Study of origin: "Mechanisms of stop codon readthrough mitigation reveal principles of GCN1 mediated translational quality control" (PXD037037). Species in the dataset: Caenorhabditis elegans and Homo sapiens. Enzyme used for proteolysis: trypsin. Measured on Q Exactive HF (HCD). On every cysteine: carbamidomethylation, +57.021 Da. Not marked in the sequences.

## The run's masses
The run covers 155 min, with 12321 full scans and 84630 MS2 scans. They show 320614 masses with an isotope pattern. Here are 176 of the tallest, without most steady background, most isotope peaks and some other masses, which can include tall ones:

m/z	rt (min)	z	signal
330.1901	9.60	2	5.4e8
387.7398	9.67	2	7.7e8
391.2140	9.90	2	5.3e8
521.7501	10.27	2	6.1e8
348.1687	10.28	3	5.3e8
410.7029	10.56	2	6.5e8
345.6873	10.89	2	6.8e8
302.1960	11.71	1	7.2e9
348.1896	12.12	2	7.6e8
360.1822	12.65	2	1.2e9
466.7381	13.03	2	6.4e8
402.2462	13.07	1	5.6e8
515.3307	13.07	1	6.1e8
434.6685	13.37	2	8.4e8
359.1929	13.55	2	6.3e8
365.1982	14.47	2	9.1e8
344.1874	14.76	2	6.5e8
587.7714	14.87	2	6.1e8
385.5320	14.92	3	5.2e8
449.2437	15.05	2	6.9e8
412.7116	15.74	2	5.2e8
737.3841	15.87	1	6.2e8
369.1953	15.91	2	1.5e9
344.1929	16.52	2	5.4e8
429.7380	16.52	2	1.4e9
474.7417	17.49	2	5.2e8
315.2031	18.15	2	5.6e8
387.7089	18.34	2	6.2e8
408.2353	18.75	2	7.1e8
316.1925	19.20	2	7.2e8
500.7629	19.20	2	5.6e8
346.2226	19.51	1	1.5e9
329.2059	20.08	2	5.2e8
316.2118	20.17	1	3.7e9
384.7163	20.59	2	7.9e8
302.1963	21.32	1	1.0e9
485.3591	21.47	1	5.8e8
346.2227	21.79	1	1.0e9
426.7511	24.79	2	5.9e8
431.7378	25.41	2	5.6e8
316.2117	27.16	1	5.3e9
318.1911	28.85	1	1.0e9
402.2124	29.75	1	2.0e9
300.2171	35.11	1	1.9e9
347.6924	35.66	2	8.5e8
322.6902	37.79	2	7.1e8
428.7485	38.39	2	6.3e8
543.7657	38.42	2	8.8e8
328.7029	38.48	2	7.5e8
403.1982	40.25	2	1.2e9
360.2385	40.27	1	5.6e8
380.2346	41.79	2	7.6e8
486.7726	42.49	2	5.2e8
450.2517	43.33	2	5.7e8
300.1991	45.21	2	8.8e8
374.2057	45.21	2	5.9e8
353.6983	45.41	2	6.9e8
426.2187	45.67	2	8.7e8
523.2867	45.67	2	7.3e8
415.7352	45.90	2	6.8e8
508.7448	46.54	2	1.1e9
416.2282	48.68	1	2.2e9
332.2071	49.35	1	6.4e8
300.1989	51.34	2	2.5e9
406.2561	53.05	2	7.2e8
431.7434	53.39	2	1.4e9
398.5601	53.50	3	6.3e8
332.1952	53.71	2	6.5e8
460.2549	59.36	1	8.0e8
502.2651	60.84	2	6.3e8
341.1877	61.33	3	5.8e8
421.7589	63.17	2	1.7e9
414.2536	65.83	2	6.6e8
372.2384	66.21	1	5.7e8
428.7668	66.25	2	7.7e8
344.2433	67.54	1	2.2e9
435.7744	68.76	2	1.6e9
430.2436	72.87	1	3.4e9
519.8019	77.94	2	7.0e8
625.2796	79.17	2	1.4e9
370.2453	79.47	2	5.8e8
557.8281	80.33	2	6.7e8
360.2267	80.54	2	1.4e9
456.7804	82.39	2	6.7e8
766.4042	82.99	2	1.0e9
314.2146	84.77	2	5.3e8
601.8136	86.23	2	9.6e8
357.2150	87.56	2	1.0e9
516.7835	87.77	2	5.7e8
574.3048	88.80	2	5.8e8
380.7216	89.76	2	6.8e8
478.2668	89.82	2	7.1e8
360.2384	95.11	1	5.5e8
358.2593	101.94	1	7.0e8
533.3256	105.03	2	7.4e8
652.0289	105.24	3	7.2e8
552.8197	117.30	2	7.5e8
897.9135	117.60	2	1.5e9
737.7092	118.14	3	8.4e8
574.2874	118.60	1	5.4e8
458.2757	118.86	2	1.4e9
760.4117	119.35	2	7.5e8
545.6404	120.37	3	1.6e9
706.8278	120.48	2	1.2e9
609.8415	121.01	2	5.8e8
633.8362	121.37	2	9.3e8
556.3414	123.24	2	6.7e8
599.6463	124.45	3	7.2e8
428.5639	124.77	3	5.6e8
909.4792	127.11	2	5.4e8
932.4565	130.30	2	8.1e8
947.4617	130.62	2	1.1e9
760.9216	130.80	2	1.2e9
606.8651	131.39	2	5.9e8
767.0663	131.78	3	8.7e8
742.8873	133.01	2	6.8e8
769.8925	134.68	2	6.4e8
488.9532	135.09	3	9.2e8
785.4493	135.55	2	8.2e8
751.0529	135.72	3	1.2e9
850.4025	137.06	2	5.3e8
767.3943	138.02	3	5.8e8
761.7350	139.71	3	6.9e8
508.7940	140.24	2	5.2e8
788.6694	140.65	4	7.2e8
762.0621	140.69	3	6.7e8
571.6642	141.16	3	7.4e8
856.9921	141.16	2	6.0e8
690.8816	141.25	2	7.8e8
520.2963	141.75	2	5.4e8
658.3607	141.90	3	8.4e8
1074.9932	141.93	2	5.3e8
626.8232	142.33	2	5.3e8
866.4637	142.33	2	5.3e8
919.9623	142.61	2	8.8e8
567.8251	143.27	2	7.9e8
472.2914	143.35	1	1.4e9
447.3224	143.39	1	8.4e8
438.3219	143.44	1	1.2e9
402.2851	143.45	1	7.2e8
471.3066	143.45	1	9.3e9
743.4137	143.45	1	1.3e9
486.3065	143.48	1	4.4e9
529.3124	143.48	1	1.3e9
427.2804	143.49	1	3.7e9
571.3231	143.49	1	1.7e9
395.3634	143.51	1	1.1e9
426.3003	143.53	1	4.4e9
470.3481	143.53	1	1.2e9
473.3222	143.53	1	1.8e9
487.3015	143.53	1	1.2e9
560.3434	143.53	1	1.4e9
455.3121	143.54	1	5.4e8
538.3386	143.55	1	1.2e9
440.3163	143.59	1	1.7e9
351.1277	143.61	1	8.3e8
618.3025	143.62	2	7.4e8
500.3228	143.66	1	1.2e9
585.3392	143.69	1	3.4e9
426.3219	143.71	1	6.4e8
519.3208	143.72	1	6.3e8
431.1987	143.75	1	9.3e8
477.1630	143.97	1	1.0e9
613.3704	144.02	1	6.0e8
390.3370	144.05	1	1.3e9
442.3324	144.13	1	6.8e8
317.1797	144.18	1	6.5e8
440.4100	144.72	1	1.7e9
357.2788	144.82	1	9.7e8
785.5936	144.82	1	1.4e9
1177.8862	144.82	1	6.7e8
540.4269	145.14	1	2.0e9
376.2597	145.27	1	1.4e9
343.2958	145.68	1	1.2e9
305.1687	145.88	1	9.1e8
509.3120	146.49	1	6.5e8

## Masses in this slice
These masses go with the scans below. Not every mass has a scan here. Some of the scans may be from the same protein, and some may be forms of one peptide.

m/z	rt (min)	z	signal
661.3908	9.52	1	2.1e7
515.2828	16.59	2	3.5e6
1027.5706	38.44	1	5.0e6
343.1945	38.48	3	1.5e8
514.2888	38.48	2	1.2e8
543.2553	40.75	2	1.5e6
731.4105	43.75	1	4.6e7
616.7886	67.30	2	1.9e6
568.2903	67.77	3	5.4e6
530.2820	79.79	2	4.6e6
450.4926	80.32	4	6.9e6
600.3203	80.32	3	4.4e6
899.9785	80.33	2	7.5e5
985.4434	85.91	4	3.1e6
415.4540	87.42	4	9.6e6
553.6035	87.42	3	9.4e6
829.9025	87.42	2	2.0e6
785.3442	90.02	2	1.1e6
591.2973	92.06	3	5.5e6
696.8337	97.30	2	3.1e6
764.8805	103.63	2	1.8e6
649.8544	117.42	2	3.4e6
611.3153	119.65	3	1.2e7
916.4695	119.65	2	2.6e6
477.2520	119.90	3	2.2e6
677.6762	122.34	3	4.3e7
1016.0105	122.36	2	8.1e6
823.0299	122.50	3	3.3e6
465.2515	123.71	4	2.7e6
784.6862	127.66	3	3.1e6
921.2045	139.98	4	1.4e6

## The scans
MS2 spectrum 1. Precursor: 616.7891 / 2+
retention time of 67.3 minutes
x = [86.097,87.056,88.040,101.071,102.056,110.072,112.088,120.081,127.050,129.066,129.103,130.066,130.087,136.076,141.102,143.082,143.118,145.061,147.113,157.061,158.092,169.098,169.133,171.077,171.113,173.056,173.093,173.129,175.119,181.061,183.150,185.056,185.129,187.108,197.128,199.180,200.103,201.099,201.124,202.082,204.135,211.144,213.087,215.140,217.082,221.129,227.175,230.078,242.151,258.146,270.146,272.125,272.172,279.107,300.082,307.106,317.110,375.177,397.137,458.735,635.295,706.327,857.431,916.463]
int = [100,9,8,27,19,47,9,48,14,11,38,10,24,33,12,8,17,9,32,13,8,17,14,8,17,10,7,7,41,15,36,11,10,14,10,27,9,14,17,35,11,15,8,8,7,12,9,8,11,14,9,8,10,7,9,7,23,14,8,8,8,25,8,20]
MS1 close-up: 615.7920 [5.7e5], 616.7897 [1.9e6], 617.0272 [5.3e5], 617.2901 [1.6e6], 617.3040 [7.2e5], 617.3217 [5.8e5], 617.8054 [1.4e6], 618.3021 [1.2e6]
Peptide call: SNDPIAQNW(+31.99)R (good)
Protein: Uncharacterized protein K12H4.5 (K12H4.5, P34526)
Assignments: 86.097 -> Imm-L/I, 87.056 -> Imm-N, 88.040 -> Imm-D, 101.071 -> Imm-Q, 112.088 -> Imm-R-NH3, 158.092 -> y1-NH3, 175.119 -> y1, 185.056 -> b2-NH3, 202.082 -> b2, 300.082 -> b3-NH3, 317.110 -> b3, 375.177 -> y2-H2O, 397.137 -> b4-NH3, 458.735 -> y7²⁺, 635.295 -> y4, 706.327 -> y5, 916.463 -> y7

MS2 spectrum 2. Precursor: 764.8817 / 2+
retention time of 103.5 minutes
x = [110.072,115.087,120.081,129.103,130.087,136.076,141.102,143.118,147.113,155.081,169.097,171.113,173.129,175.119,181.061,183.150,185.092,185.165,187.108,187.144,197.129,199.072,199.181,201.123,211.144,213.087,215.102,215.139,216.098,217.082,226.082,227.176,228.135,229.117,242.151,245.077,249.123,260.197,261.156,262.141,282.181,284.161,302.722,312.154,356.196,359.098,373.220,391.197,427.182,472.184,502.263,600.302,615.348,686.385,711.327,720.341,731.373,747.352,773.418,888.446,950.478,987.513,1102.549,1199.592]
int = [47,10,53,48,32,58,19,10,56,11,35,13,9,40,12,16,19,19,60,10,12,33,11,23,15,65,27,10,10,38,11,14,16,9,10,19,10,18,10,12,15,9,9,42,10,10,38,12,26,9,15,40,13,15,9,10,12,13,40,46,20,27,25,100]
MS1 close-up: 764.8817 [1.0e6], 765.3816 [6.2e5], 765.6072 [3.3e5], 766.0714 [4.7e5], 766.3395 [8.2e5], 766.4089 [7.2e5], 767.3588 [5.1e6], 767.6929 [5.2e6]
Peptide call: ESIPDVDSALEPTR (firm)
Protein: Dynein light intermediate chain (dli-1, G5ED34)
Assignments: 175.119 -> y1, 199.072 -> b2-H2O, 217.082 -> b2, 312.154 -> b3-H2O, 356.196 -> y3-NH3, 373.220 -> y3, 427.182 -> internal PDVD, 502.263 -> y4, 600.302 -> y11²⁺, 615.348 -> y5, 686.385 -> y6, 773.418 -> y7, 888.446 -> y8, 987.513 -> y9, 1102.549 -> y10, 1199.592 -> y11

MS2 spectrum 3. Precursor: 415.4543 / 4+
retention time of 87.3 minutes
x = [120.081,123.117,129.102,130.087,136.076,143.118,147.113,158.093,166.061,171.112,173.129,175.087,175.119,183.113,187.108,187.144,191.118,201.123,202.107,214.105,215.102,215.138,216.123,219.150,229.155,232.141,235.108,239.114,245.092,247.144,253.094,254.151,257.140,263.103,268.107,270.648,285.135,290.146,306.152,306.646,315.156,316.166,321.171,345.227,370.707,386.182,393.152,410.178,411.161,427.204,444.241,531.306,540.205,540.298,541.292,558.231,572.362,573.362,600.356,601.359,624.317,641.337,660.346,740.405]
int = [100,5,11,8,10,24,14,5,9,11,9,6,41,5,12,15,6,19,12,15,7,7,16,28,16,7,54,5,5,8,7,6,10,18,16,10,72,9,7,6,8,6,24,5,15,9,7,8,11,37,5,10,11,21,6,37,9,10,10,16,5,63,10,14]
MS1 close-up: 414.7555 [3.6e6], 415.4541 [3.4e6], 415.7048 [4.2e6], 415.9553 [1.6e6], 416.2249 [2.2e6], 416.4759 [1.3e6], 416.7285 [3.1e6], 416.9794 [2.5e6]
Peptide call: FHTGDVDFVTLHDR (firm)
Protein: Lysine--tRNA ligase (kars-1, Q22099)
Assignments: 120.081 -> Imm-F, 158.093 -> y1-NH3, 173.129 -> internal VT-CO, 175.119 -> y1, 183.113 -> internal VT-H2O, 187.108 -> internal DV-CO, 187.144 -> internal TL-CO, 201.123 -> internal VT, 214.105 -> y3²⁺, 215.102 -> internal DV, 215.138 -> internal TL, 219.150 -> internal FV-CO, 235.108 -> internal DF-CO, 239.114 -> internal HT, 247.144 -> internal FV, 253.094 -> internal HD, 257.140 -> a2, 263.103 -> internal DF, 270.648 -> y4²⁺, 285.135 -> b2, 290.146 -> y2, 321.171 -> y5²⁺, 370.707 -> y6²⁺, 386.182 -> b3, 410.178 -> y3-NH3, 411.161 -> internal HTGD, 427.204 -> y3, 444.241 -> y7²⁺, 558.231 -> b5, 641.337 -> y5, 740.405 -> y6

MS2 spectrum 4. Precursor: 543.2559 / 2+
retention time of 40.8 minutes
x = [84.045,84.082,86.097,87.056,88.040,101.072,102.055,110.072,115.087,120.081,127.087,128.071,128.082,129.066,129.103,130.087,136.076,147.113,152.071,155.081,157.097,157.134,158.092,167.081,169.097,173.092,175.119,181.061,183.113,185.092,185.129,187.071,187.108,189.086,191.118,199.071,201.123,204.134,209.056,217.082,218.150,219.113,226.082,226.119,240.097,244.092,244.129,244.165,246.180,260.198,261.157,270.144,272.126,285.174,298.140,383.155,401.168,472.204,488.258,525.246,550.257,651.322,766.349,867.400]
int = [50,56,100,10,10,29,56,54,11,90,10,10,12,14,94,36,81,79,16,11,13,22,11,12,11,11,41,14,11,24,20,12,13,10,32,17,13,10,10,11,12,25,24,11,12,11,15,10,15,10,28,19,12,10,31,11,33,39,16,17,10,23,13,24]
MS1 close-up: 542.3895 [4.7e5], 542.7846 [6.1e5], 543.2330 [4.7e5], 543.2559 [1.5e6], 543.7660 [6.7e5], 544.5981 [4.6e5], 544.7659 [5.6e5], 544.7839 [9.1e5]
Peptide call: FATDYAQNR (firm)
Protein: AT-rich interactive domain-containing protein arid-1 (arid-1, A0A0K3AXH1)
Assignments: 84.045 -> Imm-Q-NH3, 87.056 -> Imm-N, 88.040 -> Imm-D, 101.072 -> Imm-Q, 120.081 -> Imm-F, 136.076 -> Imm-Y, 158.092 -> y1-NH3, 175.119 -> y1, 191.118 -> a2, 219.113 -> b2, 488.258 -> y4, 651.322 -> y5, 766.349 -> y6, 867.400 -> y7

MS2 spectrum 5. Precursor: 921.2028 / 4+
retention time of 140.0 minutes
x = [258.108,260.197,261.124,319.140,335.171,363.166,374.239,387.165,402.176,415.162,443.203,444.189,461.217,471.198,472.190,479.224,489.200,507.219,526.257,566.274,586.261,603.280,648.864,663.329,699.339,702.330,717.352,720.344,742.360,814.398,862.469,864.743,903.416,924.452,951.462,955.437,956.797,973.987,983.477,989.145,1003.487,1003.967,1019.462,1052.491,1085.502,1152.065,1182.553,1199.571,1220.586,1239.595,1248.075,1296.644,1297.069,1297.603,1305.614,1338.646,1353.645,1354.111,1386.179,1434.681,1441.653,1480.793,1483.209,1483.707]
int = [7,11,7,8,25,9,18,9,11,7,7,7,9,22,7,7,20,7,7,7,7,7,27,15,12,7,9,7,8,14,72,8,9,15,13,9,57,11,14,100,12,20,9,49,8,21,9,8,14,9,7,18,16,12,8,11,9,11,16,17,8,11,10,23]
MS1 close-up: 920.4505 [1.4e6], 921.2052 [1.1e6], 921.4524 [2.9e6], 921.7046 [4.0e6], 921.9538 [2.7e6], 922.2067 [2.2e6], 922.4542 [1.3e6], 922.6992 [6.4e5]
Peptide call: TGGFGSPLPPPSFHGPSDLMAHRPTYDPYLDNLK (good)
Protein: SHSP domain-containing protein (hsp-25, Q17849)
Assignments: 260.197 -> y2, 261.124 -> internal PY, 319.140 -> internal GGFG, 335.171 -> a4, 363.166 -> b4, 374.239 -> y3, 402.176 -> b5-H2O, 479.224 -> a6, 489.200 -> b6-H2O, 507.219 -> b6, 566.274 -> internal PPSFH, 586.261 -> b7-H2O, 603.280 -> internal PYLDN, 699.339 -> b8-H2O, 717.352 -> b8, 814.398 -> b9, 862.469 -> y7, 924.452 -> y24³⁺, 956.797 -> y25³⁺, 973.987 -> y16²⁺, 989.145 -> y26³⁺, 1085.502 -> b22-H2O²⁺, 1152.065 -> y20²⁺, 1220.586 -> y21²⁺, 1338.646 -> y11, 1386.179 -> y24²⁺, 1434.681 -> y25²⁺, 1483.209 -> y26²⁺, 1483.707 -> y26²⁺ iso1

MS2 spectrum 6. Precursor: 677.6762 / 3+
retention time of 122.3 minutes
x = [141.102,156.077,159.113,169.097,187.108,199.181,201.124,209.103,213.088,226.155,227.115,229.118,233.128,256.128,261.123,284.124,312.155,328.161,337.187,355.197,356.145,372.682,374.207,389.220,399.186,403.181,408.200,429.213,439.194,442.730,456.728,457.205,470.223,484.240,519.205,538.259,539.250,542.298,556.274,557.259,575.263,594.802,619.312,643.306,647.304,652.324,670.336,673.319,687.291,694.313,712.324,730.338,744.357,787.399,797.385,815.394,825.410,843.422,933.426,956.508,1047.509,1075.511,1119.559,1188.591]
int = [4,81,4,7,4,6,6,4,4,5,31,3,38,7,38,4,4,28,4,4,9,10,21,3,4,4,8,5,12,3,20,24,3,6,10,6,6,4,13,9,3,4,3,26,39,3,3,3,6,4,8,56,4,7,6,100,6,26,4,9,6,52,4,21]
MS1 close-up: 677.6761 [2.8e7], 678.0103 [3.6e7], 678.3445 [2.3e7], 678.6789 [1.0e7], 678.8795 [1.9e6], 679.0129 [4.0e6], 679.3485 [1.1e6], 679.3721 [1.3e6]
Peptide call: KPEEYPAPYLLSSVETAH (firm)
Protein: Uncharacterized protein K12H4.5 (K12H4.5, P34526)
Assignments: 156.077 -> y1, 159.113 -> internal SV-CO, 169.097 -> b3-H2O²⁺, 187.108 -> internal SV, 201.124 -> internal LS, 209.103 -> y2-H2O, 226.155 -> b2, 227.115 -> y2, 229.118 -> internal VE, 233.128 -> internal YP-CO, 261.123 -> internal YP, 328.161 -> y3, 337.187 -> b3-H2O, 355.197 -> b3, 356.145 -> internal PEE, 372.682 -> b6²⁺, 374.207 -> internal PYL, 403.181 -> internal SSVE, 408.200 -> b7²⁺, 429.213 -> internal YPAP, 439.194 -> y4-H2O, 456.728 -> b8²⁺, 457.205 -> y4, 484.240 -> b4, 519.205 -> internal PEEY, 538.259 -> b9²⁺, 542.298 -> internal PAPYL, 556.274 -> y5, 594.802 -> b10²⁺, 619.312 -> a5, 643.306 -> y6, 647.304 -> b5, 712.324 -> y7-H2O, 730.338 -> y7, 744.357 -> b6, 787.399 -> a7, 797.385 -> b7-H2O, 815.394 -> b7, 825.410 -> y8-H2O, 843.422 -> y8, 956.508 -> y9, 1047.509 -> a9, 1075.511 -> b9, 1119.559 -> y10, 1188.591 -> b10

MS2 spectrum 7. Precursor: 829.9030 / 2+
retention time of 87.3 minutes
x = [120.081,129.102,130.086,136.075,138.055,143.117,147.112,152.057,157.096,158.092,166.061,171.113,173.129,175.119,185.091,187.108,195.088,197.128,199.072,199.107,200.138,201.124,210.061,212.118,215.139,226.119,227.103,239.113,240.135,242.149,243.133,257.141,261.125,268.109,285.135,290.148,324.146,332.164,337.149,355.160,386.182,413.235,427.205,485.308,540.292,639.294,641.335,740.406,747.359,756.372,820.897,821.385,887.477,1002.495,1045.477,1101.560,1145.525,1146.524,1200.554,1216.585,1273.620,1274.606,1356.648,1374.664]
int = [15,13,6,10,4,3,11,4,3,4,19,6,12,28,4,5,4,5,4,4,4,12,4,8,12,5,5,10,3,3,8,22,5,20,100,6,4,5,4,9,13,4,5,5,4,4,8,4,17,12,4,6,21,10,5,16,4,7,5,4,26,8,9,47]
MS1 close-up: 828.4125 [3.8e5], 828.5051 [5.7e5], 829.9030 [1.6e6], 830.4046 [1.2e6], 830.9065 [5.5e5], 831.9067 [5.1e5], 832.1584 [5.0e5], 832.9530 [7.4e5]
Same neutral mass as scan 3, in a different charge state and at about the same time. Shared peaks include scan 3's b2, b3, y1, y2, y3, y5 and y6.
Peptide call: FHTGDVDFVTLHDR (firm)
Protein: Lysine--tRNA ligase (kars-1, Q22099)
Assignments: 120.081 -> Imm-F, 158.092 -> y1-NH3, 173.129 -> internal VT-CO, 175.119 -> y1, 197.128 -> internal TL-H2O, 201.124 -> internal VT, 215.139 -> internal TL, 239.113 -> internal HT, 257.141 -> a2, 285.135 -> b2, 290.148 -> y2, 386.182 -> b3, 427.205 -> y3, 540.292 -> y4, 639.294 -> b6-H2O, 641.335 -> y5, 740.406 -> y6, 747.359 -> y13-H2O²⁺, 756.372 -> y13²⁺, 820.897 -> prec-H2O²⁺, 821.385 -> prec-NH3²⁺, 887.477 -> y7, 1002.495 -> y8, 1101.560 -> y9, 1216.585 -> y10, 1273.620 -> y11, 1356.648 -> y12-H2O, 1374.664 -> y12

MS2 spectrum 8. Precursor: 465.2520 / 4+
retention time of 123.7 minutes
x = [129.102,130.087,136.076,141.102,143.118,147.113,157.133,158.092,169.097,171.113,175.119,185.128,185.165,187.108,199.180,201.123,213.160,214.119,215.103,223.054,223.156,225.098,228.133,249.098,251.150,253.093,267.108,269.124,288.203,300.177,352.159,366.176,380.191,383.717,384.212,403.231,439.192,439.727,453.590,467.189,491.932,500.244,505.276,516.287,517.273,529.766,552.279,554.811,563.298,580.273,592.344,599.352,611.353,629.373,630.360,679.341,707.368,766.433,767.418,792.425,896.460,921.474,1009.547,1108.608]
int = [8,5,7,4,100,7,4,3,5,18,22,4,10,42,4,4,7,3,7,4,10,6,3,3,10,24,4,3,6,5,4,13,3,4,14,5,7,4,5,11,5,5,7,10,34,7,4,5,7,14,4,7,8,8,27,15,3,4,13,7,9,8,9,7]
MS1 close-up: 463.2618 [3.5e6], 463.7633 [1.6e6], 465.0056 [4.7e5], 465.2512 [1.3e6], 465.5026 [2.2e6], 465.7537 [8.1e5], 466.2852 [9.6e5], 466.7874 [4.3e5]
Peptide call: GLDVDHLVIEHINVQ(+0.98)R (good) / GLDVDHLVIEHIN(+0.98)VQR (speculative)
Protein: Large ribosomal subunit protein uL22 (rpl-17, Q9BL19)
Assignments (first sequence): 143.118 -> a2, 158.092 -> y1-NH3, 171.113 -> b2, 175.119 -> y1, 185.165 -> internal LV-CO, 187.108 -> internal DV-CO, 213.160 -> internal LV, 214.119 -> internal NV, 215.103 -> internal DV, 223.156 -> internal HL-CO, 225.098 -> internal DH-CO, 228.133 -> internal IN, 249.098 -> internal EH-H2O, 251.150 -> internal HL, 253.093 -> internal DH, 267.108 -> internal EH, 352.159 -> internal VDH, 366.176 -> internal DHL, 380.191 -> internal IEH, 384.212 -> y6²⁺, 403.231 -> y3, 439.727 -> y7-H2O²⁺, 453.590 -> y11³⁺, 467.189 -> internal DVDH, 491.932 -> y12³⁺, 505.276 -> y8²⁺, 517.273 -> y4, 554.811 -> y9²⁺, 563.298 -> y14³⁺, 611.353 -> y10²⁺, 630.360 -> y5, 767.418 -> y6, 896.460 -> y7, 1009.547 -> y8, 1108.608 -> y9

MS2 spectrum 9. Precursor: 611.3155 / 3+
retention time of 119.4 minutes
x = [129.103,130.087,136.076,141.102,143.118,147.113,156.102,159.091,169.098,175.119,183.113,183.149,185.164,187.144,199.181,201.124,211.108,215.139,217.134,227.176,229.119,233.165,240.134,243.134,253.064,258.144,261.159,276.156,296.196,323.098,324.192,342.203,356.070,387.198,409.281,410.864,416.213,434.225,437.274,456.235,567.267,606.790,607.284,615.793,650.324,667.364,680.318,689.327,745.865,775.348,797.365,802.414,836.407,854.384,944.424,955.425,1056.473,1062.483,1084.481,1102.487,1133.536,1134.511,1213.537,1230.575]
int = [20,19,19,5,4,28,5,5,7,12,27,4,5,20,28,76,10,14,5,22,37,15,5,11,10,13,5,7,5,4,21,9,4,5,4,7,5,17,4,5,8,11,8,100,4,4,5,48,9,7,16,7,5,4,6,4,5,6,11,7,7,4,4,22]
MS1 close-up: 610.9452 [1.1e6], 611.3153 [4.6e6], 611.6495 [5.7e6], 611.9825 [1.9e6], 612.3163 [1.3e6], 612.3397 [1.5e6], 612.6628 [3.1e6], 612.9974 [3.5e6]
Peptide call: EVLLFPAMRPEDGTEK (firm)
Protein: Lysine--tRNA ligase (kars-1, Q22099)
Assignments: 129.103 -> y1-H2O, 130.087 -> y1-NH3, 141.102 -> internal PA-CO, 147.113 -> y1, 169.098 -> internal PA, 199.181 -> internal LL-CO, 201.124 -> a2, 211.108 -> b2-H2O, 227.176 -> internal LL, 229.119 -> b2, 233.165 -> internal LF-CO, 258.144 -> y2-H2O, 261.159 -> internal LF, 276.156 -> y2, 324.192 -> b3-H2O, 342.203 -> b3, 416.213 -> y4-H2O, 434.225 -> y4, 437.274 -> b4-H2O, 567.267 -> y10²⁺, 606.790 -> y11-H2O²⁺, 607.284 -> y11-NH3²⁺, 615.793 -> y11²⁺, 680.318 -> y12-H2O²⁺, 689.327 -> y12²⁺, 745.865 -> y13²⁺, 775.348 -> y7, 802.414 -> y14²⁺, 1062.483 -> y9, 1133.536 -> y10, 1230.575 -> y11

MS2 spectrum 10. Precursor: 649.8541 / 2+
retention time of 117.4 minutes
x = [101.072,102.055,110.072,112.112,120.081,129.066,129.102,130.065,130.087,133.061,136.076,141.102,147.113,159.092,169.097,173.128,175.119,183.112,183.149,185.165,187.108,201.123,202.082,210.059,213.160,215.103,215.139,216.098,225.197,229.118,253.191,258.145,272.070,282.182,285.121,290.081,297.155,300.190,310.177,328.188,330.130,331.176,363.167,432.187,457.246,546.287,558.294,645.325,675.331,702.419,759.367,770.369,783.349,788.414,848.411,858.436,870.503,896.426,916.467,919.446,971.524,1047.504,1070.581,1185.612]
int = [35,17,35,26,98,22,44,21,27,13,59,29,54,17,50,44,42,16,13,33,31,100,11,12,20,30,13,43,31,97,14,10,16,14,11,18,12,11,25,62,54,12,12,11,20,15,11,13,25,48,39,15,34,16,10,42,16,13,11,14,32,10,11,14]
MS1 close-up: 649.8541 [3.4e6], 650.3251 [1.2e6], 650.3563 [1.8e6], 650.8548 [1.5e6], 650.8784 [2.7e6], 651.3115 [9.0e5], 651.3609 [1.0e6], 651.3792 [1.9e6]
Peptide call: IDVLVNSTFYK (firm)
Protein: PIH1 N-terminal domain-containing protein (CELE_F32D8.4, Q19965)
Assignments: 120.081 -> Imm-F, 129.102 -> y1-H2O, 130.087 -> y1-NH3, 136.076 -> Imm-Y, 147.113 -> y1, 185.165 -> internal VL-CO, 187.108 -> internal DV-CO, 201.123 -> a2, 202.082 -> internal NS, 213.160 -> internal VL, 215.103 -> internal DV, 229.118 -> b2, 300.190 -> a3, 310.177 -> y2, 328.188 -> b3, 457.246 -> y3, 558.294 -> y4, 645.325 -> y5, 759.367 -> y6, 858.436 -> y7, 971.524 -> y8, 1070.581 -> y9, 1185.612 -> y10

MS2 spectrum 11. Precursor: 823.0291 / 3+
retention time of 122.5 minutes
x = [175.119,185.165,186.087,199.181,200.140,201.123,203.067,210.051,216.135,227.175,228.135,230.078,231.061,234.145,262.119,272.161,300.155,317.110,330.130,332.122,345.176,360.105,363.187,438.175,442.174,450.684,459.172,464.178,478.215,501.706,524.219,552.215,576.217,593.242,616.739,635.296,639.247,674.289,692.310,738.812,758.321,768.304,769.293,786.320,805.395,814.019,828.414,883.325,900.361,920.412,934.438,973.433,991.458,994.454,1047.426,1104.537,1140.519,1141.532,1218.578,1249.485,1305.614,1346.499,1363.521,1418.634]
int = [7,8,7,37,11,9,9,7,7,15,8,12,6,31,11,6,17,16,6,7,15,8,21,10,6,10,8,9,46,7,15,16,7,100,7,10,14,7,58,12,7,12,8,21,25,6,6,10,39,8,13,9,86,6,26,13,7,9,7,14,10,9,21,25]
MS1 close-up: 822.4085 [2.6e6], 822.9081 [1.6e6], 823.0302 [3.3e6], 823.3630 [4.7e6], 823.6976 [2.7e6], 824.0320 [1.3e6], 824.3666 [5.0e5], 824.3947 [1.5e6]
Peptide call: NADHNSFNFSDNIGEIVN(+0.98)DESK (firm)
Protein: Heat shock protein Hsp-16.48/Hsp-16.49 (hsp-16.48, P02513) (or a close relative)
Assignments: 186.087 -> b2, 200.140 -> internal NI-CO, 203.067 -> internal SD, 216.135 -> y2-H2O, 228.135 -> internal NI, 230.078 -> internal DN, 231.061 -> internal N(+0.98)D, 234.145 -> y2, 262.119 -> internal FN, 300.155 -> internal IGE, 317.110 -> internal SDN, 330.130 -> internal VN(+0.98)D, 345.176 -> y3-H2O, 360.105 -> internal N(+0.98)DE, 363.187 -> y3, 438.175 -> b4, 442.174 -> b8-NH3²⁺, 450.684 -> b8²⁺, 459.172 -> internal VN(+0.98)DE, 464.178 -> internal NFSD, 478.215 -> y4, 524.219 -> b9²⁺, 552.215 -> b5, 576.217 -> y5-NH3, 593.242 -> y5, 616.739 -> b11-NH3²⁺, 639.247 -> b6, 692.310 -> y6, 738.812 -> b13²⁺, 758.321 -> b14-H2O²⁺, 768.304 -> b7-H2O, 769.293 -> b7-NH3, 786.320 -> b7, 805.395 -> y7, 883.325 -> b8-NH3, 900.361 -> b8, 934.438 -> y8, 991.458 -> y9, 1047.426 -> b9, 1104.537 -> y10, 1218.578 -> y11, 1249.485 -> b11, 1346.499 -> b12-NH3, 1363.521 -> b12

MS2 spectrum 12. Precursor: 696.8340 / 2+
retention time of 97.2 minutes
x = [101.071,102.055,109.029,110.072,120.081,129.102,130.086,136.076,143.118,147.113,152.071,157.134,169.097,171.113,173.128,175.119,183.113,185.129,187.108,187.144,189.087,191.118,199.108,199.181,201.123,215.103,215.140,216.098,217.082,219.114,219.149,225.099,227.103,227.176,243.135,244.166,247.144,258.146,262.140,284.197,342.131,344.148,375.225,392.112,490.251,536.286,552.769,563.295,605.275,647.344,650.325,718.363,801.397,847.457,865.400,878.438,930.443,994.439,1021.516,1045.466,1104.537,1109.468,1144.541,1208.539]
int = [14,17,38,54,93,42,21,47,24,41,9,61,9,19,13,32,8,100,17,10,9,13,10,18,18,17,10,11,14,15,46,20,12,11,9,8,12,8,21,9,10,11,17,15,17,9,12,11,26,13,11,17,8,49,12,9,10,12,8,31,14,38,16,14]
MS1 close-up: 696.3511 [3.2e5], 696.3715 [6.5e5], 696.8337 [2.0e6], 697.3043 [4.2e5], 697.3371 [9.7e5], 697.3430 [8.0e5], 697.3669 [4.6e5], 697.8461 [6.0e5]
Peptide call: LAVDEM(+15.99)IDDLDK (firm)
Protein: FAM161 homolog famh-136 (famh-136, P30629)
Assignments: 102.055 -> Imm-E, 129.102 -> y1-H2O, 130.086 -> y1-NH3, 147.113 -> y1, 157.134 -> a2, 185.129 -> b2, 262.140 -> y2, 284.197 -> b3, 344.148 -> internal VDE, 375.225 -> y3, 392.112 -> internal DEM(+15.99), 490.251 -> y4, 605.275 -> y5, 718.363 -> y6, 801.397 -> y7-CH4SO, 865.400 -> y7, 930.443 -> y8-CH4SO, 994.439 -> y8, 1045.466 -> y9-CH4SO, 1109.468 -> y9, 1144.541 -> y10-CH4SO, 1208.539 -> y10

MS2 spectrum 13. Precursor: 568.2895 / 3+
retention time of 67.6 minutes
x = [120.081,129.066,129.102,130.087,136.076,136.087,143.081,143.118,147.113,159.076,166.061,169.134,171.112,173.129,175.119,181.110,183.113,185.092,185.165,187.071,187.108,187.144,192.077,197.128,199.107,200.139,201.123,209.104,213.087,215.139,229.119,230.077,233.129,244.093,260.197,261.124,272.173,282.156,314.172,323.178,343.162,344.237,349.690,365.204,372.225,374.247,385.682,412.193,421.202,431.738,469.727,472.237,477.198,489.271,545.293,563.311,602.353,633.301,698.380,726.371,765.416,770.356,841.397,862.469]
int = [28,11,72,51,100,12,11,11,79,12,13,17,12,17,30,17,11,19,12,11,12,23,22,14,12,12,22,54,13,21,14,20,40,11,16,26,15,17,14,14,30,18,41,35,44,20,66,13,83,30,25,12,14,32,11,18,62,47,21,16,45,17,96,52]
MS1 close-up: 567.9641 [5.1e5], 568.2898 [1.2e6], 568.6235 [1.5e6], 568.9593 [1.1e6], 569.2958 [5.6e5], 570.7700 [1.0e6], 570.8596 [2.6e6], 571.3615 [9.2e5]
Peptide call: AHRPTYDPYLDNLK (firm)
Protein: SHSP domain-containing protein (hsp-25, Q17849)
Assignments: 129.102 -> y1-H2O, 130.087 -> y1-NH3, 136.076 -> Imm-Y, 147.113 -> y1, 171.112 -> internal PT-CO, 181.110 -> a2, 185.092 -> internal DP-CO, 199.107 -> internal PT, 201.123 -> internal LD-CO, 209.104 -> b2, 213.087 -> internal DP, 229.119 -> internal LD, 230.077 -> internal DN, 233.129 -> internal PY-CO, 260.197 -> y2, 261.124 -> internal PY, 282.156 -> b5²⁺, 343.162 -> internal LDN, 365.204 -> b3, 412.193 -> b7-H2O²⁺, 421.202 -> b7²⁺, 431.738 -> y7²⁺, 469.727 -> b8²⁺, 472.237 -> y4-NH3, 477.198 -> internal PTYD, 489.271 -> y4, 545.293 -> b5-H2O, 563.311 -> b5, 602.353 -> y5, 698.380 -> a6, 726.371 -> b6, 765.416 -> y6, 841.397 -> b7, 862.469 -> y7

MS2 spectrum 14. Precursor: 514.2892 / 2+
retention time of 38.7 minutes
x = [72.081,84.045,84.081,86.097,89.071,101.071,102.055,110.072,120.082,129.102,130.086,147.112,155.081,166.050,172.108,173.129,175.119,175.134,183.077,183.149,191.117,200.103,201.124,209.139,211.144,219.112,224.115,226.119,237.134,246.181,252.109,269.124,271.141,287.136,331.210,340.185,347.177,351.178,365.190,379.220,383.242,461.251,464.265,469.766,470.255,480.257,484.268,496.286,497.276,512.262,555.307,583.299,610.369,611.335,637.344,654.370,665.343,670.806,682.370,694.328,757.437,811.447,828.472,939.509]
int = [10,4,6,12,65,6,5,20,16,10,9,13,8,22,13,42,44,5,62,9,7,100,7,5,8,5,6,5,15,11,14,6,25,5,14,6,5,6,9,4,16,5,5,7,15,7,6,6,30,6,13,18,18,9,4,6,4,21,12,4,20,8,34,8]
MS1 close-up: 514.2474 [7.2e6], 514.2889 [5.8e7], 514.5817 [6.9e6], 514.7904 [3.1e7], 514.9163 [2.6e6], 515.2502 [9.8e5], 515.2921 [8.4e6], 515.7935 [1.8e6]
Peptide call: AQAFLNHVK (firm)
Protein: Large ribosomal subunit protein uL22 (rpl-17, Q9BL19)
Assignments: 72.081 -> Imm-V, 84.045 -> Imm-Q-NH3, 84.081 -> Imm-K-NH3, 86.097 -> Imm-L/I, 101.071 -> Imm-Q, 110.072 -> Imm-H, 120.082 -> Imm-F, 129.102 -> y1-H2O, 130.086 -> y1-NH3, 147.112 -> y1, 172.108 -> a2, 183.077 -> b2-NH3, 191.117 -> internal AF-CO, 200.103 -> b2, 209.139 -> internal HV-CO, 219.112 -> internal AF, 224.115 -> internal NH-CO, 237.134 -> internal HV, 246.181 -> y2, 252.109 -> internal NH, 271.141 -> b3, 351.178 -> internal NHV, 365.190 -> internal LNH, 379.220 -> y6²⁺, 383.242 -> y3, 464.265 -> internal LNHV, 470.255 -> y8-NH3²⁺, 480.257 -> y4-NH3, 497.276 -> y4, 512.262 -> internal FLNH, 610.369 -> y5, 757.437 -> y6, 811.447 -> y7-NH3, 828.472 -> y7, 939.509 -> y8-NH3

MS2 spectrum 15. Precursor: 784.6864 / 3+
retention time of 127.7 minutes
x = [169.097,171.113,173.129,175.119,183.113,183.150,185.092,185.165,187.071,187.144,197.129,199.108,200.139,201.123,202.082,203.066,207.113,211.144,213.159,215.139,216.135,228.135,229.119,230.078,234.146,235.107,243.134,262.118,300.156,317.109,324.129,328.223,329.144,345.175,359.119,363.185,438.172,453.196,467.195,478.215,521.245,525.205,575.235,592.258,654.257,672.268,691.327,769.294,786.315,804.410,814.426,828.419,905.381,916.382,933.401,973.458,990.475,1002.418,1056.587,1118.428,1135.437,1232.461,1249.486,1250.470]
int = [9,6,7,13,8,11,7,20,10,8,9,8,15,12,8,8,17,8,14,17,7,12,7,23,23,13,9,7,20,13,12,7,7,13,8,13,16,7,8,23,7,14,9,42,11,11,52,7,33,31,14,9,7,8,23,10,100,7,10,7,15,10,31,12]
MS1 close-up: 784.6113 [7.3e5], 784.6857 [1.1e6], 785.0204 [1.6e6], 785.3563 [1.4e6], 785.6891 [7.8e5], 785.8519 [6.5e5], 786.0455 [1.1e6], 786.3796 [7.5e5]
Compared with scan 11, this peptide measures about 115.03 Da lighter. Shared peaks include that scan's y2, y3 and y4.
Peptide call: ADHNSFNFSDNIGEIVNDESK (firm)
Protein: Heat shock protein Hsp-16.48/Hsp-16.49 (hsp-16.48, P02513) (or a close relative)
Assignments: 171.113 -> internal IG, 185.165 -> internal IV-CO, 187.071 -> b2, 200.139 -> internal NI-CO, 202.082 -> internal NS, 203.066 -> internal SD, 207.113 -> internal SF-CO, 213.159 -> internal IV, 215.139 -> internal EI-CO, 216.135 -> y2-H2O, 228.135 -> internal NI, 230.078 -> internal DN, 234.146 -> y2, 235.107 -> internal SF, 243.134 -> internal EI, 262.118 -> internal FN, 300.156 -> internal IGE, 317.109 -> internal SDN, 324.129 -> b3, 329.144 -> internal VND, 345.175 -> y3-H2O, 359.119 -> internal NDE, 363.185 -> y3, 438.172 -> b4, 467.195 -> b8²⁺, 478.215 -> y4, 525.205 -> b5, 575.235 -> y5-NH3, 592.258 -> y5, 654.257 -> b6-H2O, 672.268 -> b6, 691.327 -> y6, 769.294 -> b7-NH3, 786.315 -> b7, 804.410 -> y7, 973.458 -> y9-NH3, 990.475 -> y9, 1002.418 -> b9-H2O, 1118.428 -> b10-NH3, 1135.437 -> b10, 1232.461 -> b11-NH3, 1249.486 -> b11

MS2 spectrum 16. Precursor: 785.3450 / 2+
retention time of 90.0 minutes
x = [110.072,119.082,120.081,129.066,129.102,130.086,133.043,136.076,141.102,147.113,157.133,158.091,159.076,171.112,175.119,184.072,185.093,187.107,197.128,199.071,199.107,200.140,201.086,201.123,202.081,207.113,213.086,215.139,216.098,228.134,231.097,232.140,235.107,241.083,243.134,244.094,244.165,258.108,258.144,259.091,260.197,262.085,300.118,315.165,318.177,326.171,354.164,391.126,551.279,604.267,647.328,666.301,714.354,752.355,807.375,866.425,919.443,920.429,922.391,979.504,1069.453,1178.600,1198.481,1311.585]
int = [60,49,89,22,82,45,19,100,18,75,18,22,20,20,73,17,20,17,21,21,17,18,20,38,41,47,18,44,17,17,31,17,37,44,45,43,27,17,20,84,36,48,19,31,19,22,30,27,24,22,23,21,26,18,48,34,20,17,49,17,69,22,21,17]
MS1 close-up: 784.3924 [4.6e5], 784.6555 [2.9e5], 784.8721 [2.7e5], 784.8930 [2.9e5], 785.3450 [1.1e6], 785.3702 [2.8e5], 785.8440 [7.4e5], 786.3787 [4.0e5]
Peptide call: EELEFDCANSDLK (firm)
Protein: KNL (Kinetochore null) Binding Protein (kbp-5, O44956)
Assignments: 120.081 -> Imm-F, 129.102 -> y1-H2O, 130.086 -> y1-NH3, 133.043 -> Imm-C(cam), 147.113 -> y1, 231.097 -> a2, 241.083 -> b2-H2O, 259.091 -> b2, 260.197 -> y2, 315.165 -> y6-H2O²⁺, 354.164 -> b3-H2O, 647.328 -> y6, 807.375 -> y7, 922.391 -> y8, 1069.453 -> y9, 1198.481 -> y10, 1311.585 -> y11

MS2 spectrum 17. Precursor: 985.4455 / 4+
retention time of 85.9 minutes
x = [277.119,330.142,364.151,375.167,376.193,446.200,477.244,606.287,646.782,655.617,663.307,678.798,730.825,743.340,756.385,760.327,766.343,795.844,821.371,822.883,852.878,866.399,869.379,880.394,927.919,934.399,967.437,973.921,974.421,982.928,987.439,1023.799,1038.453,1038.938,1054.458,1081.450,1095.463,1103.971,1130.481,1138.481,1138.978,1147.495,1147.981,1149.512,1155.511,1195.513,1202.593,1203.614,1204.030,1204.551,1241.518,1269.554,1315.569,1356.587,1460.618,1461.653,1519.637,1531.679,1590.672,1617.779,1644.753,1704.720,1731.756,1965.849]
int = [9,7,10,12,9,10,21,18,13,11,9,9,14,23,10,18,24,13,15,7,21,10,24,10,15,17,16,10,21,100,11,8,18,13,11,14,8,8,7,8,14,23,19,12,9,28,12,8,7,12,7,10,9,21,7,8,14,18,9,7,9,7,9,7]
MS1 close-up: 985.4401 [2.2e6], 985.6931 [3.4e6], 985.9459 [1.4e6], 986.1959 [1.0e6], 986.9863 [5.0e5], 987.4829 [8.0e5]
Peptide call: SEFEGYRPN(+0.98)GGPPAAISNQPYNAYSNTSSHHETSNR via the M+1 peak (good)
Protein: SHSP domain-containing protein (hsp-25, Q17849)
Assignments: 277.119 -> internal EF, 330.142 -> internal SNQ, 364.151 -> b3, 375.167 -> internal PYN, 376.193 -> y3, 446.200 -> internal PYNA, 477.244 -> y4, 606.287 -> y5, 646.782 -> b12²⁺, 655.617 -> y17³⁺, 678.798 -> y12²⁺, 730.825 -> b14²⁺, 743.340 -> y6, 760.327 -> y13²⁺, 766.343 -> b15²⁺, 795.844 -> y14²⁺, 822.883 -> b16²⁺, 852.878 -> y15²⁺, 866.399 -> b17²⁺, 869.379 -> b7, 880.394 -> y7, 934.399 -> y16²⁺, 967.437 -> y8, 973.921 -> y17-H2O²⁺, 974.421 -> y17-NH3²⁺, 982.928 -> y17²⁺, 987.439 -> b19²⁺, 1023.799 -> y29³⁺, 1038.453 -> y18-NH3²⁺, 1054.458 -> y9, 1081.450 -> b9, 1095.463 -> y19-NH3²⁺, 1103.971 -> y19²⁺, 1138.481 -> b10, 1138.978 -> y20-NH3²⁺, 1147.495 -> y20²⁺, 1155.511 -> y10, 1195.513 -> b11, 1204.030 -> y21²⁺, 1269.554 -> y11, 1356.587 -> y12, 1460.618 -> b14, 1519.637 -> y13, 1531.679 -> b15, 1590.672 -> y14, 1644.753 -> b16, 1704.720 -> y15

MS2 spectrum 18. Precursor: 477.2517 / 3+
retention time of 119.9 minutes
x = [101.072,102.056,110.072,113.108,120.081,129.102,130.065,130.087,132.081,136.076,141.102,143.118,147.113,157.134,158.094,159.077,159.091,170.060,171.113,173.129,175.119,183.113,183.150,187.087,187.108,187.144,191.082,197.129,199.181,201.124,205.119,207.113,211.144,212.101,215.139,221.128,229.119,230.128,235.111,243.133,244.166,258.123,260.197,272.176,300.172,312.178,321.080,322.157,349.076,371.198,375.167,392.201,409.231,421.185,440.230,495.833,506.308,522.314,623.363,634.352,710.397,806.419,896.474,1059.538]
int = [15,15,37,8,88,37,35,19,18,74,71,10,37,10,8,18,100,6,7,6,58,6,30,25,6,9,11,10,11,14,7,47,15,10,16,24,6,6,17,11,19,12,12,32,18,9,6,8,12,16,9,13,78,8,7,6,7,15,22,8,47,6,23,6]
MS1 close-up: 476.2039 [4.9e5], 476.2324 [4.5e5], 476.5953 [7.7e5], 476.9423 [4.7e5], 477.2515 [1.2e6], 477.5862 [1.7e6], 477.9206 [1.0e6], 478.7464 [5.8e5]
Peptide call: LWAYWSTLPHR (firm)
Protein: Uncharacterized protein K12H4.5 (K12H4.5, P34526)
Assignments: 110.072 -> Imm-H, 136.076 -> Imm-Y, 158.094 -> y1-NH3, 159.091 -> Imm-W, 175.119 -> y1, 183.150 -> internal LP-CO, 187.144 -> internal TL-CO, 197.129 -> internal TL-H2O, 205.119 -> y3²⁺, 211.144 -> internal LP, 215.139 -> internal TL, 230.128 -> internal WA-CO, 258.123 -> internal WA, 272.176 -> a2, 300.172 -> b2, 312.178 -> y2, 375.167 -> internal WST, 392.201 -> y3-NH3, 409.231 -> y3, 421.185 -> internal WAY, 440.230 -> y7-NH3²⁺, 522.314 -> y4, 623.363 -> y5, 710.397 -> y6, 896.474 -> y7, 1059.538 -> y8

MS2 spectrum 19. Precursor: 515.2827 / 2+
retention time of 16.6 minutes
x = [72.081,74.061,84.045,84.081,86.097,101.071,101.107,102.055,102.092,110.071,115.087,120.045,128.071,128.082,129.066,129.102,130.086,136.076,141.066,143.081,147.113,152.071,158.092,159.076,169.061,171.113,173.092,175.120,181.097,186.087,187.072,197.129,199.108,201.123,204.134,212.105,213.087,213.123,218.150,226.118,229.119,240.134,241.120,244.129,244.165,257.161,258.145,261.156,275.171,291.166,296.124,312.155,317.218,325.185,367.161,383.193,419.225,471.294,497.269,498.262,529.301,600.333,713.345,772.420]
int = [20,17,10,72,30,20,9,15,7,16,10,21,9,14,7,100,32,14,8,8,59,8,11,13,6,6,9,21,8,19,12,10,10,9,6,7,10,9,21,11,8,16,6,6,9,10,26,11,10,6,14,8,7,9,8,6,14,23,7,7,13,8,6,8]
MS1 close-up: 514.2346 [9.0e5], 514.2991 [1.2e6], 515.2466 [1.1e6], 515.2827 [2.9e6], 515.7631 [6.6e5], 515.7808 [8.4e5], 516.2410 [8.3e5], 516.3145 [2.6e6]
Peptide call: no confident match

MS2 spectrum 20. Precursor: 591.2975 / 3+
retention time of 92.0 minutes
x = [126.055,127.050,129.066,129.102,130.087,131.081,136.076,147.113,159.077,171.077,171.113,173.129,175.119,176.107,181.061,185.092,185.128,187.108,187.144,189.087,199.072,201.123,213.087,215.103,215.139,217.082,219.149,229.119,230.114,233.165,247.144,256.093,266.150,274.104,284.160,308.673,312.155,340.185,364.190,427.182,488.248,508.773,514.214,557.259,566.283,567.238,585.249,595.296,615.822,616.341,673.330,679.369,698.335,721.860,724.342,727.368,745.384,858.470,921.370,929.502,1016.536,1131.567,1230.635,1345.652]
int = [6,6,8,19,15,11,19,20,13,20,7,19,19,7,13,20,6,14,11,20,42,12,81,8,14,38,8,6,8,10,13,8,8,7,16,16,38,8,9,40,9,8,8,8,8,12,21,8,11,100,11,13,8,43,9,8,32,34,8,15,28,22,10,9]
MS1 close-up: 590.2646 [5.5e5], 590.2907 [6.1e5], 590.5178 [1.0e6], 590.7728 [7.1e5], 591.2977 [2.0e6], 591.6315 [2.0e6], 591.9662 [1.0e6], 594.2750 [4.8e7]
Against scan 2, this peptide measures about 243.12 Da heavier. The peaks in common include that scan's b2. Shifted by that mass: scan 2's y3 to 616.341 (y5 here), y4 to 745.384 (y6 here), y5 to 858.470 (y7 here), y6 to 929.502 (y8 here), y7 to 1016.536 (y9 here).
Peptide call: ESIPDVDSALEPTRDK (firm)
Protein: Dynein light intermediate chain (dli-1, G5ED34)
Assignments: 129.102 -> y1-H2O, 130.087 -> y1-NH3, 131.081 -> internal SA-CO, 147.113 -> y1, 159.077 -> internal SA, 173.129 -> internal SI-CO, 185.092 -> internal PD-CO, 185.128 -> internal AL, 187.108 -> internal DV-CO, 189.087 -> a2, 199.072 -> b2-H2O, 201.123 -> internal SI, 213.087 -> internal PD, 215.103 -> internal DV, 217.082 -> b2, 256.093 -> internal DSA-H2O, 274.104 -> internal DSA, 308.673 -> y5²⁺, 312.155 -> b3-H2O, 340.185 -> internal LEP, 364.190 -> y6-H2O²⁺, 427.182 -> internal PDVD, 508.773 -> y9²⁺, 514.214 -> internal PDVDS, 566.283 -> y10²⁺, 585.249 -> internal PDVDSA, 615.822 -> y11²⁺, 616.341 -> y5, 673.330 -> y12²⁺, 721.860 -> y13²⁺, 727.368 -> y6-H2O, 745.384 -> y6, 858.470 -> y7, 929.502 -> y8, 1016.536 -> y9, 1131.567 -> y10, 1230.635 -> y11, 1345.652 -> y12

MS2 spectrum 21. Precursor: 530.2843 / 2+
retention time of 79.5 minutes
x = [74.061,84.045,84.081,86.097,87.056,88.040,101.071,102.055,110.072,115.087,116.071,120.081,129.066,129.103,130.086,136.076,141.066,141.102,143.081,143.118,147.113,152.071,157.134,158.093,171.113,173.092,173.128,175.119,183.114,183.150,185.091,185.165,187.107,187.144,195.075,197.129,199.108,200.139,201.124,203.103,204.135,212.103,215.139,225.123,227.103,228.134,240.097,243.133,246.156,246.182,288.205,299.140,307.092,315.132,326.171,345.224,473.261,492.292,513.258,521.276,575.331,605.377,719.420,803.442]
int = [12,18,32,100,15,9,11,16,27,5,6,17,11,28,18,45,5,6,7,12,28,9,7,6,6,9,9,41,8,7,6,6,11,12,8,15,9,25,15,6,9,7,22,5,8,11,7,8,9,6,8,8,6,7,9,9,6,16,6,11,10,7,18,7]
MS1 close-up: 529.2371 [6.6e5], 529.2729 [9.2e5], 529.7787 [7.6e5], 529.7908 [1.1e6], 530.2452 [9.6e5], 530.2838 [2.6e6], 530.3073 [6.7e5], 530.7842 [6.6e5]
Peptide call: NPENLFVAR (firm)
Protein: Sop-2-related protein 3 (sor-3, Q11193)
Assignments: 84.045 -> Imm-E-H2O, 86.097 -> Imm-L/I, 87.056 -> a1, 102.055 -> Imm-E, 120.081 -> Imm-F, 158.093 -> y1-NH3, 175.119 -> y1, 195.075 -> b2-NH3, 212.103 -> b2, 246.156 -> y2, 345.224 -> y3, 473.261 -> y8²⁺, 492.292 -> y4, 521.276 -> prec-H2O²⁺, 605.377 -> y5, 719.420 -> y6

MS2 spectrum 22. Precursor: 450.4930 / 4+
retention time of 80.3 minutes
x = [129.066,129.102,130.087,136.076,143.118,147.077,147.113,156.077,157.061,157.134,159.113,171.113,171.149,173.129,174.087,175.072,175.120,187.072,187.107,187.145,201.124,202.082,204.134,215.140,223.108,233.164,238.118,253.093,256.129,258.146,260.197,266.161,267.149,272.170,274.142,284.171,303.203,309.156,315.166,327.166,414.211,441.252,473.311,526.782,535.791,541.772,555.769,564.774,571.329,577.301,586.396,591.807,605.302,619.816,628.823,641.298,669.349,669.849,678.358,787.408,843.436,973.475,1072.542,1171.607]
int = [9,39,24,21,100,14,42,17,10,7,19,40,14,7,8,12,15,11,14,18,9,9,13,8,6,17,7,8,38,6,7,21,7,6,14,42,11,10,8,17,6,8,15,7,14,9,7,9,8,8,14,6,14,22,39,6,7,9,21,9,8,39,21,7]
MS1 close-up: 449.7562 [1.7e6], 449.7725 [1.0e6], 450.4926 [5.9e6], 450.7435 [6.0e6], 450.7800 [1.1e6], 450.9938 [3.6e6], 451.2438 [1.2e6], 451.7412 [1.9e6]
Peptide call: AVSSVVGEARPLSFDHK (firm)
Protein: Probable protein phosphatase 2C T23F11.1 (ppm-2, P49596)
Assignments: 129.102 -> y1-H2O, 130.087 -> y1-NH3, 143.118 -> a2, 147.077 -> internal SS-CO, 147.113 -> y1, 157.061 -> internal SS-H2O, 159.113 -> internal VS-CO, 171.113 -> b2, 173.129 -> internal LS-CO, 175.072 -> internal SS, 187.072 -> internal GE, 187.107 -> internal VS, 201.124 -> internal LS, 253.093 -> internal DH, 256.129 -> internal VSS-H2O, 258.146 -> b3, 266.161 -> y2-H2O, 274.142 -> internal VSS, 284.171 -> y2, 327.166 -> b4-H2O, 414.211 -> internal GEAR, 526.782 -> y9-H2O²⁺, 535.791 -> y9²⁺, 619.816 -> y11-H2O²⁺, 628.823 -> y11²⁺, 669.349 -> y12-H2O²⁺, 669.849 -> y12-NH3²⁺, 678.358 -> y12²⁺, 843.436 -> y7

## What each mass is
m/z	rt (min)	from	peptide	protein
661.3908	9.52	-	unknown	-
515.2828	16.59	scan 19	unknown	-
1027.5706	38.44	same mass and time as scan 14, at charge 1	AQAFLNHVK	rpl-17
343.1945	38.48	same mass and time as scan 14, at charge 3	AQAFLNHVK	rpl-17
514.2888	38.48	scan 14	AQAFLNHVK	rpl-17
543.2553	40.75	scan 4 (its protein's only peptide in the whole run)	FATDYAQNR	arid-1 (rests on one peptide)
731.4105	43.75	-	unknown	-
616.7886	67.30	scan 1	SNDPIAQNW(+31.99)R	K12H4.5
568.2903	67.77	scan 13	AHRPTYDPYLDNLK	hsp-25
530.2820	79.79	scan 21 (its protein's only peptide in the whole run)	NPENLFVAR	sor-3 (rests on one peptide)
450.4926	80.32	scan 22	AVSSVVGEARPLSFDHK	ppm-2
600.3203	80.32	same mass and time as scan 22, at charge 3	AVSSVVGEARPLSFDHK	ppm-2
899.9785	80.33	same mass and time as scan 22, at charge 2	AVSSVVGEARPLSFDHK	ppm-2
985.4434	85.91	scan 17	SEFEGYRPN(+0.98)GGPPAAISNQPYNAYSNTSSHHETSNR via the M+1 peak	hsp-25
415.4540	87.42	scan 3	FHTGDVDFVTLHDR	kars-1
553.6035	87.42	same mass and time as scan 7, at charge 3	FHTGDVDFVTLHDR	kars-1
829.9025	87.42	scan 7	FHTGDVDFVTLHDR	kars-1
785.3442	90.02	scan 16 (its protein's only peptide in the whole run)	EELEFDCANSDLK	kbp-5 (rests on one peptide)
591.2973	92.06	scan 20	ESIPDVDSALEPTRDK	dli-1
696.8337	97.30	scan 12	LAVDEM(+15.99)IDDLDK	famh-136
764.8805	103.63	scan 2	ESIPDVDSALEPTR	dli-1
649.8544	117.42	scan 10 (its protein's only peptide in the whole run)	IDVLVNSTFYK	PIH1 N-terminal domain-containing protein (Q19965) (rests on one peptide)
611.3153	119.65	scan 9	EVLLFPAMRPEDGTEK	kars-1
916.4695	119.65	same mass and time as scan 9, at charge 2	EVLLFPAMRPEDGTEK	kars-1
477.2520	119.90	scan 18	LWAYWSTLPHR	K12H4.5
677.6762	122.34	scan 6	KPEEYPAPYLLSSVETAH	K12H4.5
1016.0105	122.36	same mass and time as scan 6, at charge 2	KPEEYPAPYLLSSVETAH	K12H4.5
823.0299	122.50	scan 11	NADHNSFNFSDNIGEIVN(+0.98)DESK	hsp-16.48 (or a close relative)
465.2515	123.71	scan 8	GLDVDHLVIEHINVQ(+0.98)R (site uncertain)	rpl-17
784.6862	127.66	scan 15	ADHNSFNFSDNIGEIVNDESK	hsp-16.48 (or a close relative)
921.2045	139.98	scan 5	TGGFGSPLPPPSFHGPSDLMAHRPTYDPYLDNLK	hsp-25

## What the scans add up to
- Scans 1, 6 and 18: 3 peptides of Uncharacterized protein K12H4.5 (K12H4.5, P34526). These scans cover residues 12-22 and 70-97 of its 97 residues.
- Scans 2 and 20: 2 peptides of Dynein light intermediate chain (dli-1, G5ED34). These scans cover residues 323-338 of its 443 residues.
- Scans 3, 7 and 9: 2 peptides of Lysine--tRNA ligase (kars-1, Q22099). These scans cover residues 141-154 and 546-561 of its 572 residues.
- Scans 5, 13 and 17: 3 peptides of SHSP domain-containing protein (hsp-25, Q17849). These scans cover residues 57-126 of its 219 residues.
- Scans 8 and 14: 2 peptides of Large ribosomal subunit protein uL22 (rpl-17, Q9BL19). These scans cover residues 46-54 and 108-123 of its 187 residues.
- Scans 11 and 15: 2 peptides of Heat shock protein Hsp-16.48/Hsp-16.49 (hsp-16.48, P02513). These scans cover residues 32-53 of its 143 residues. Each could also come from a close relative.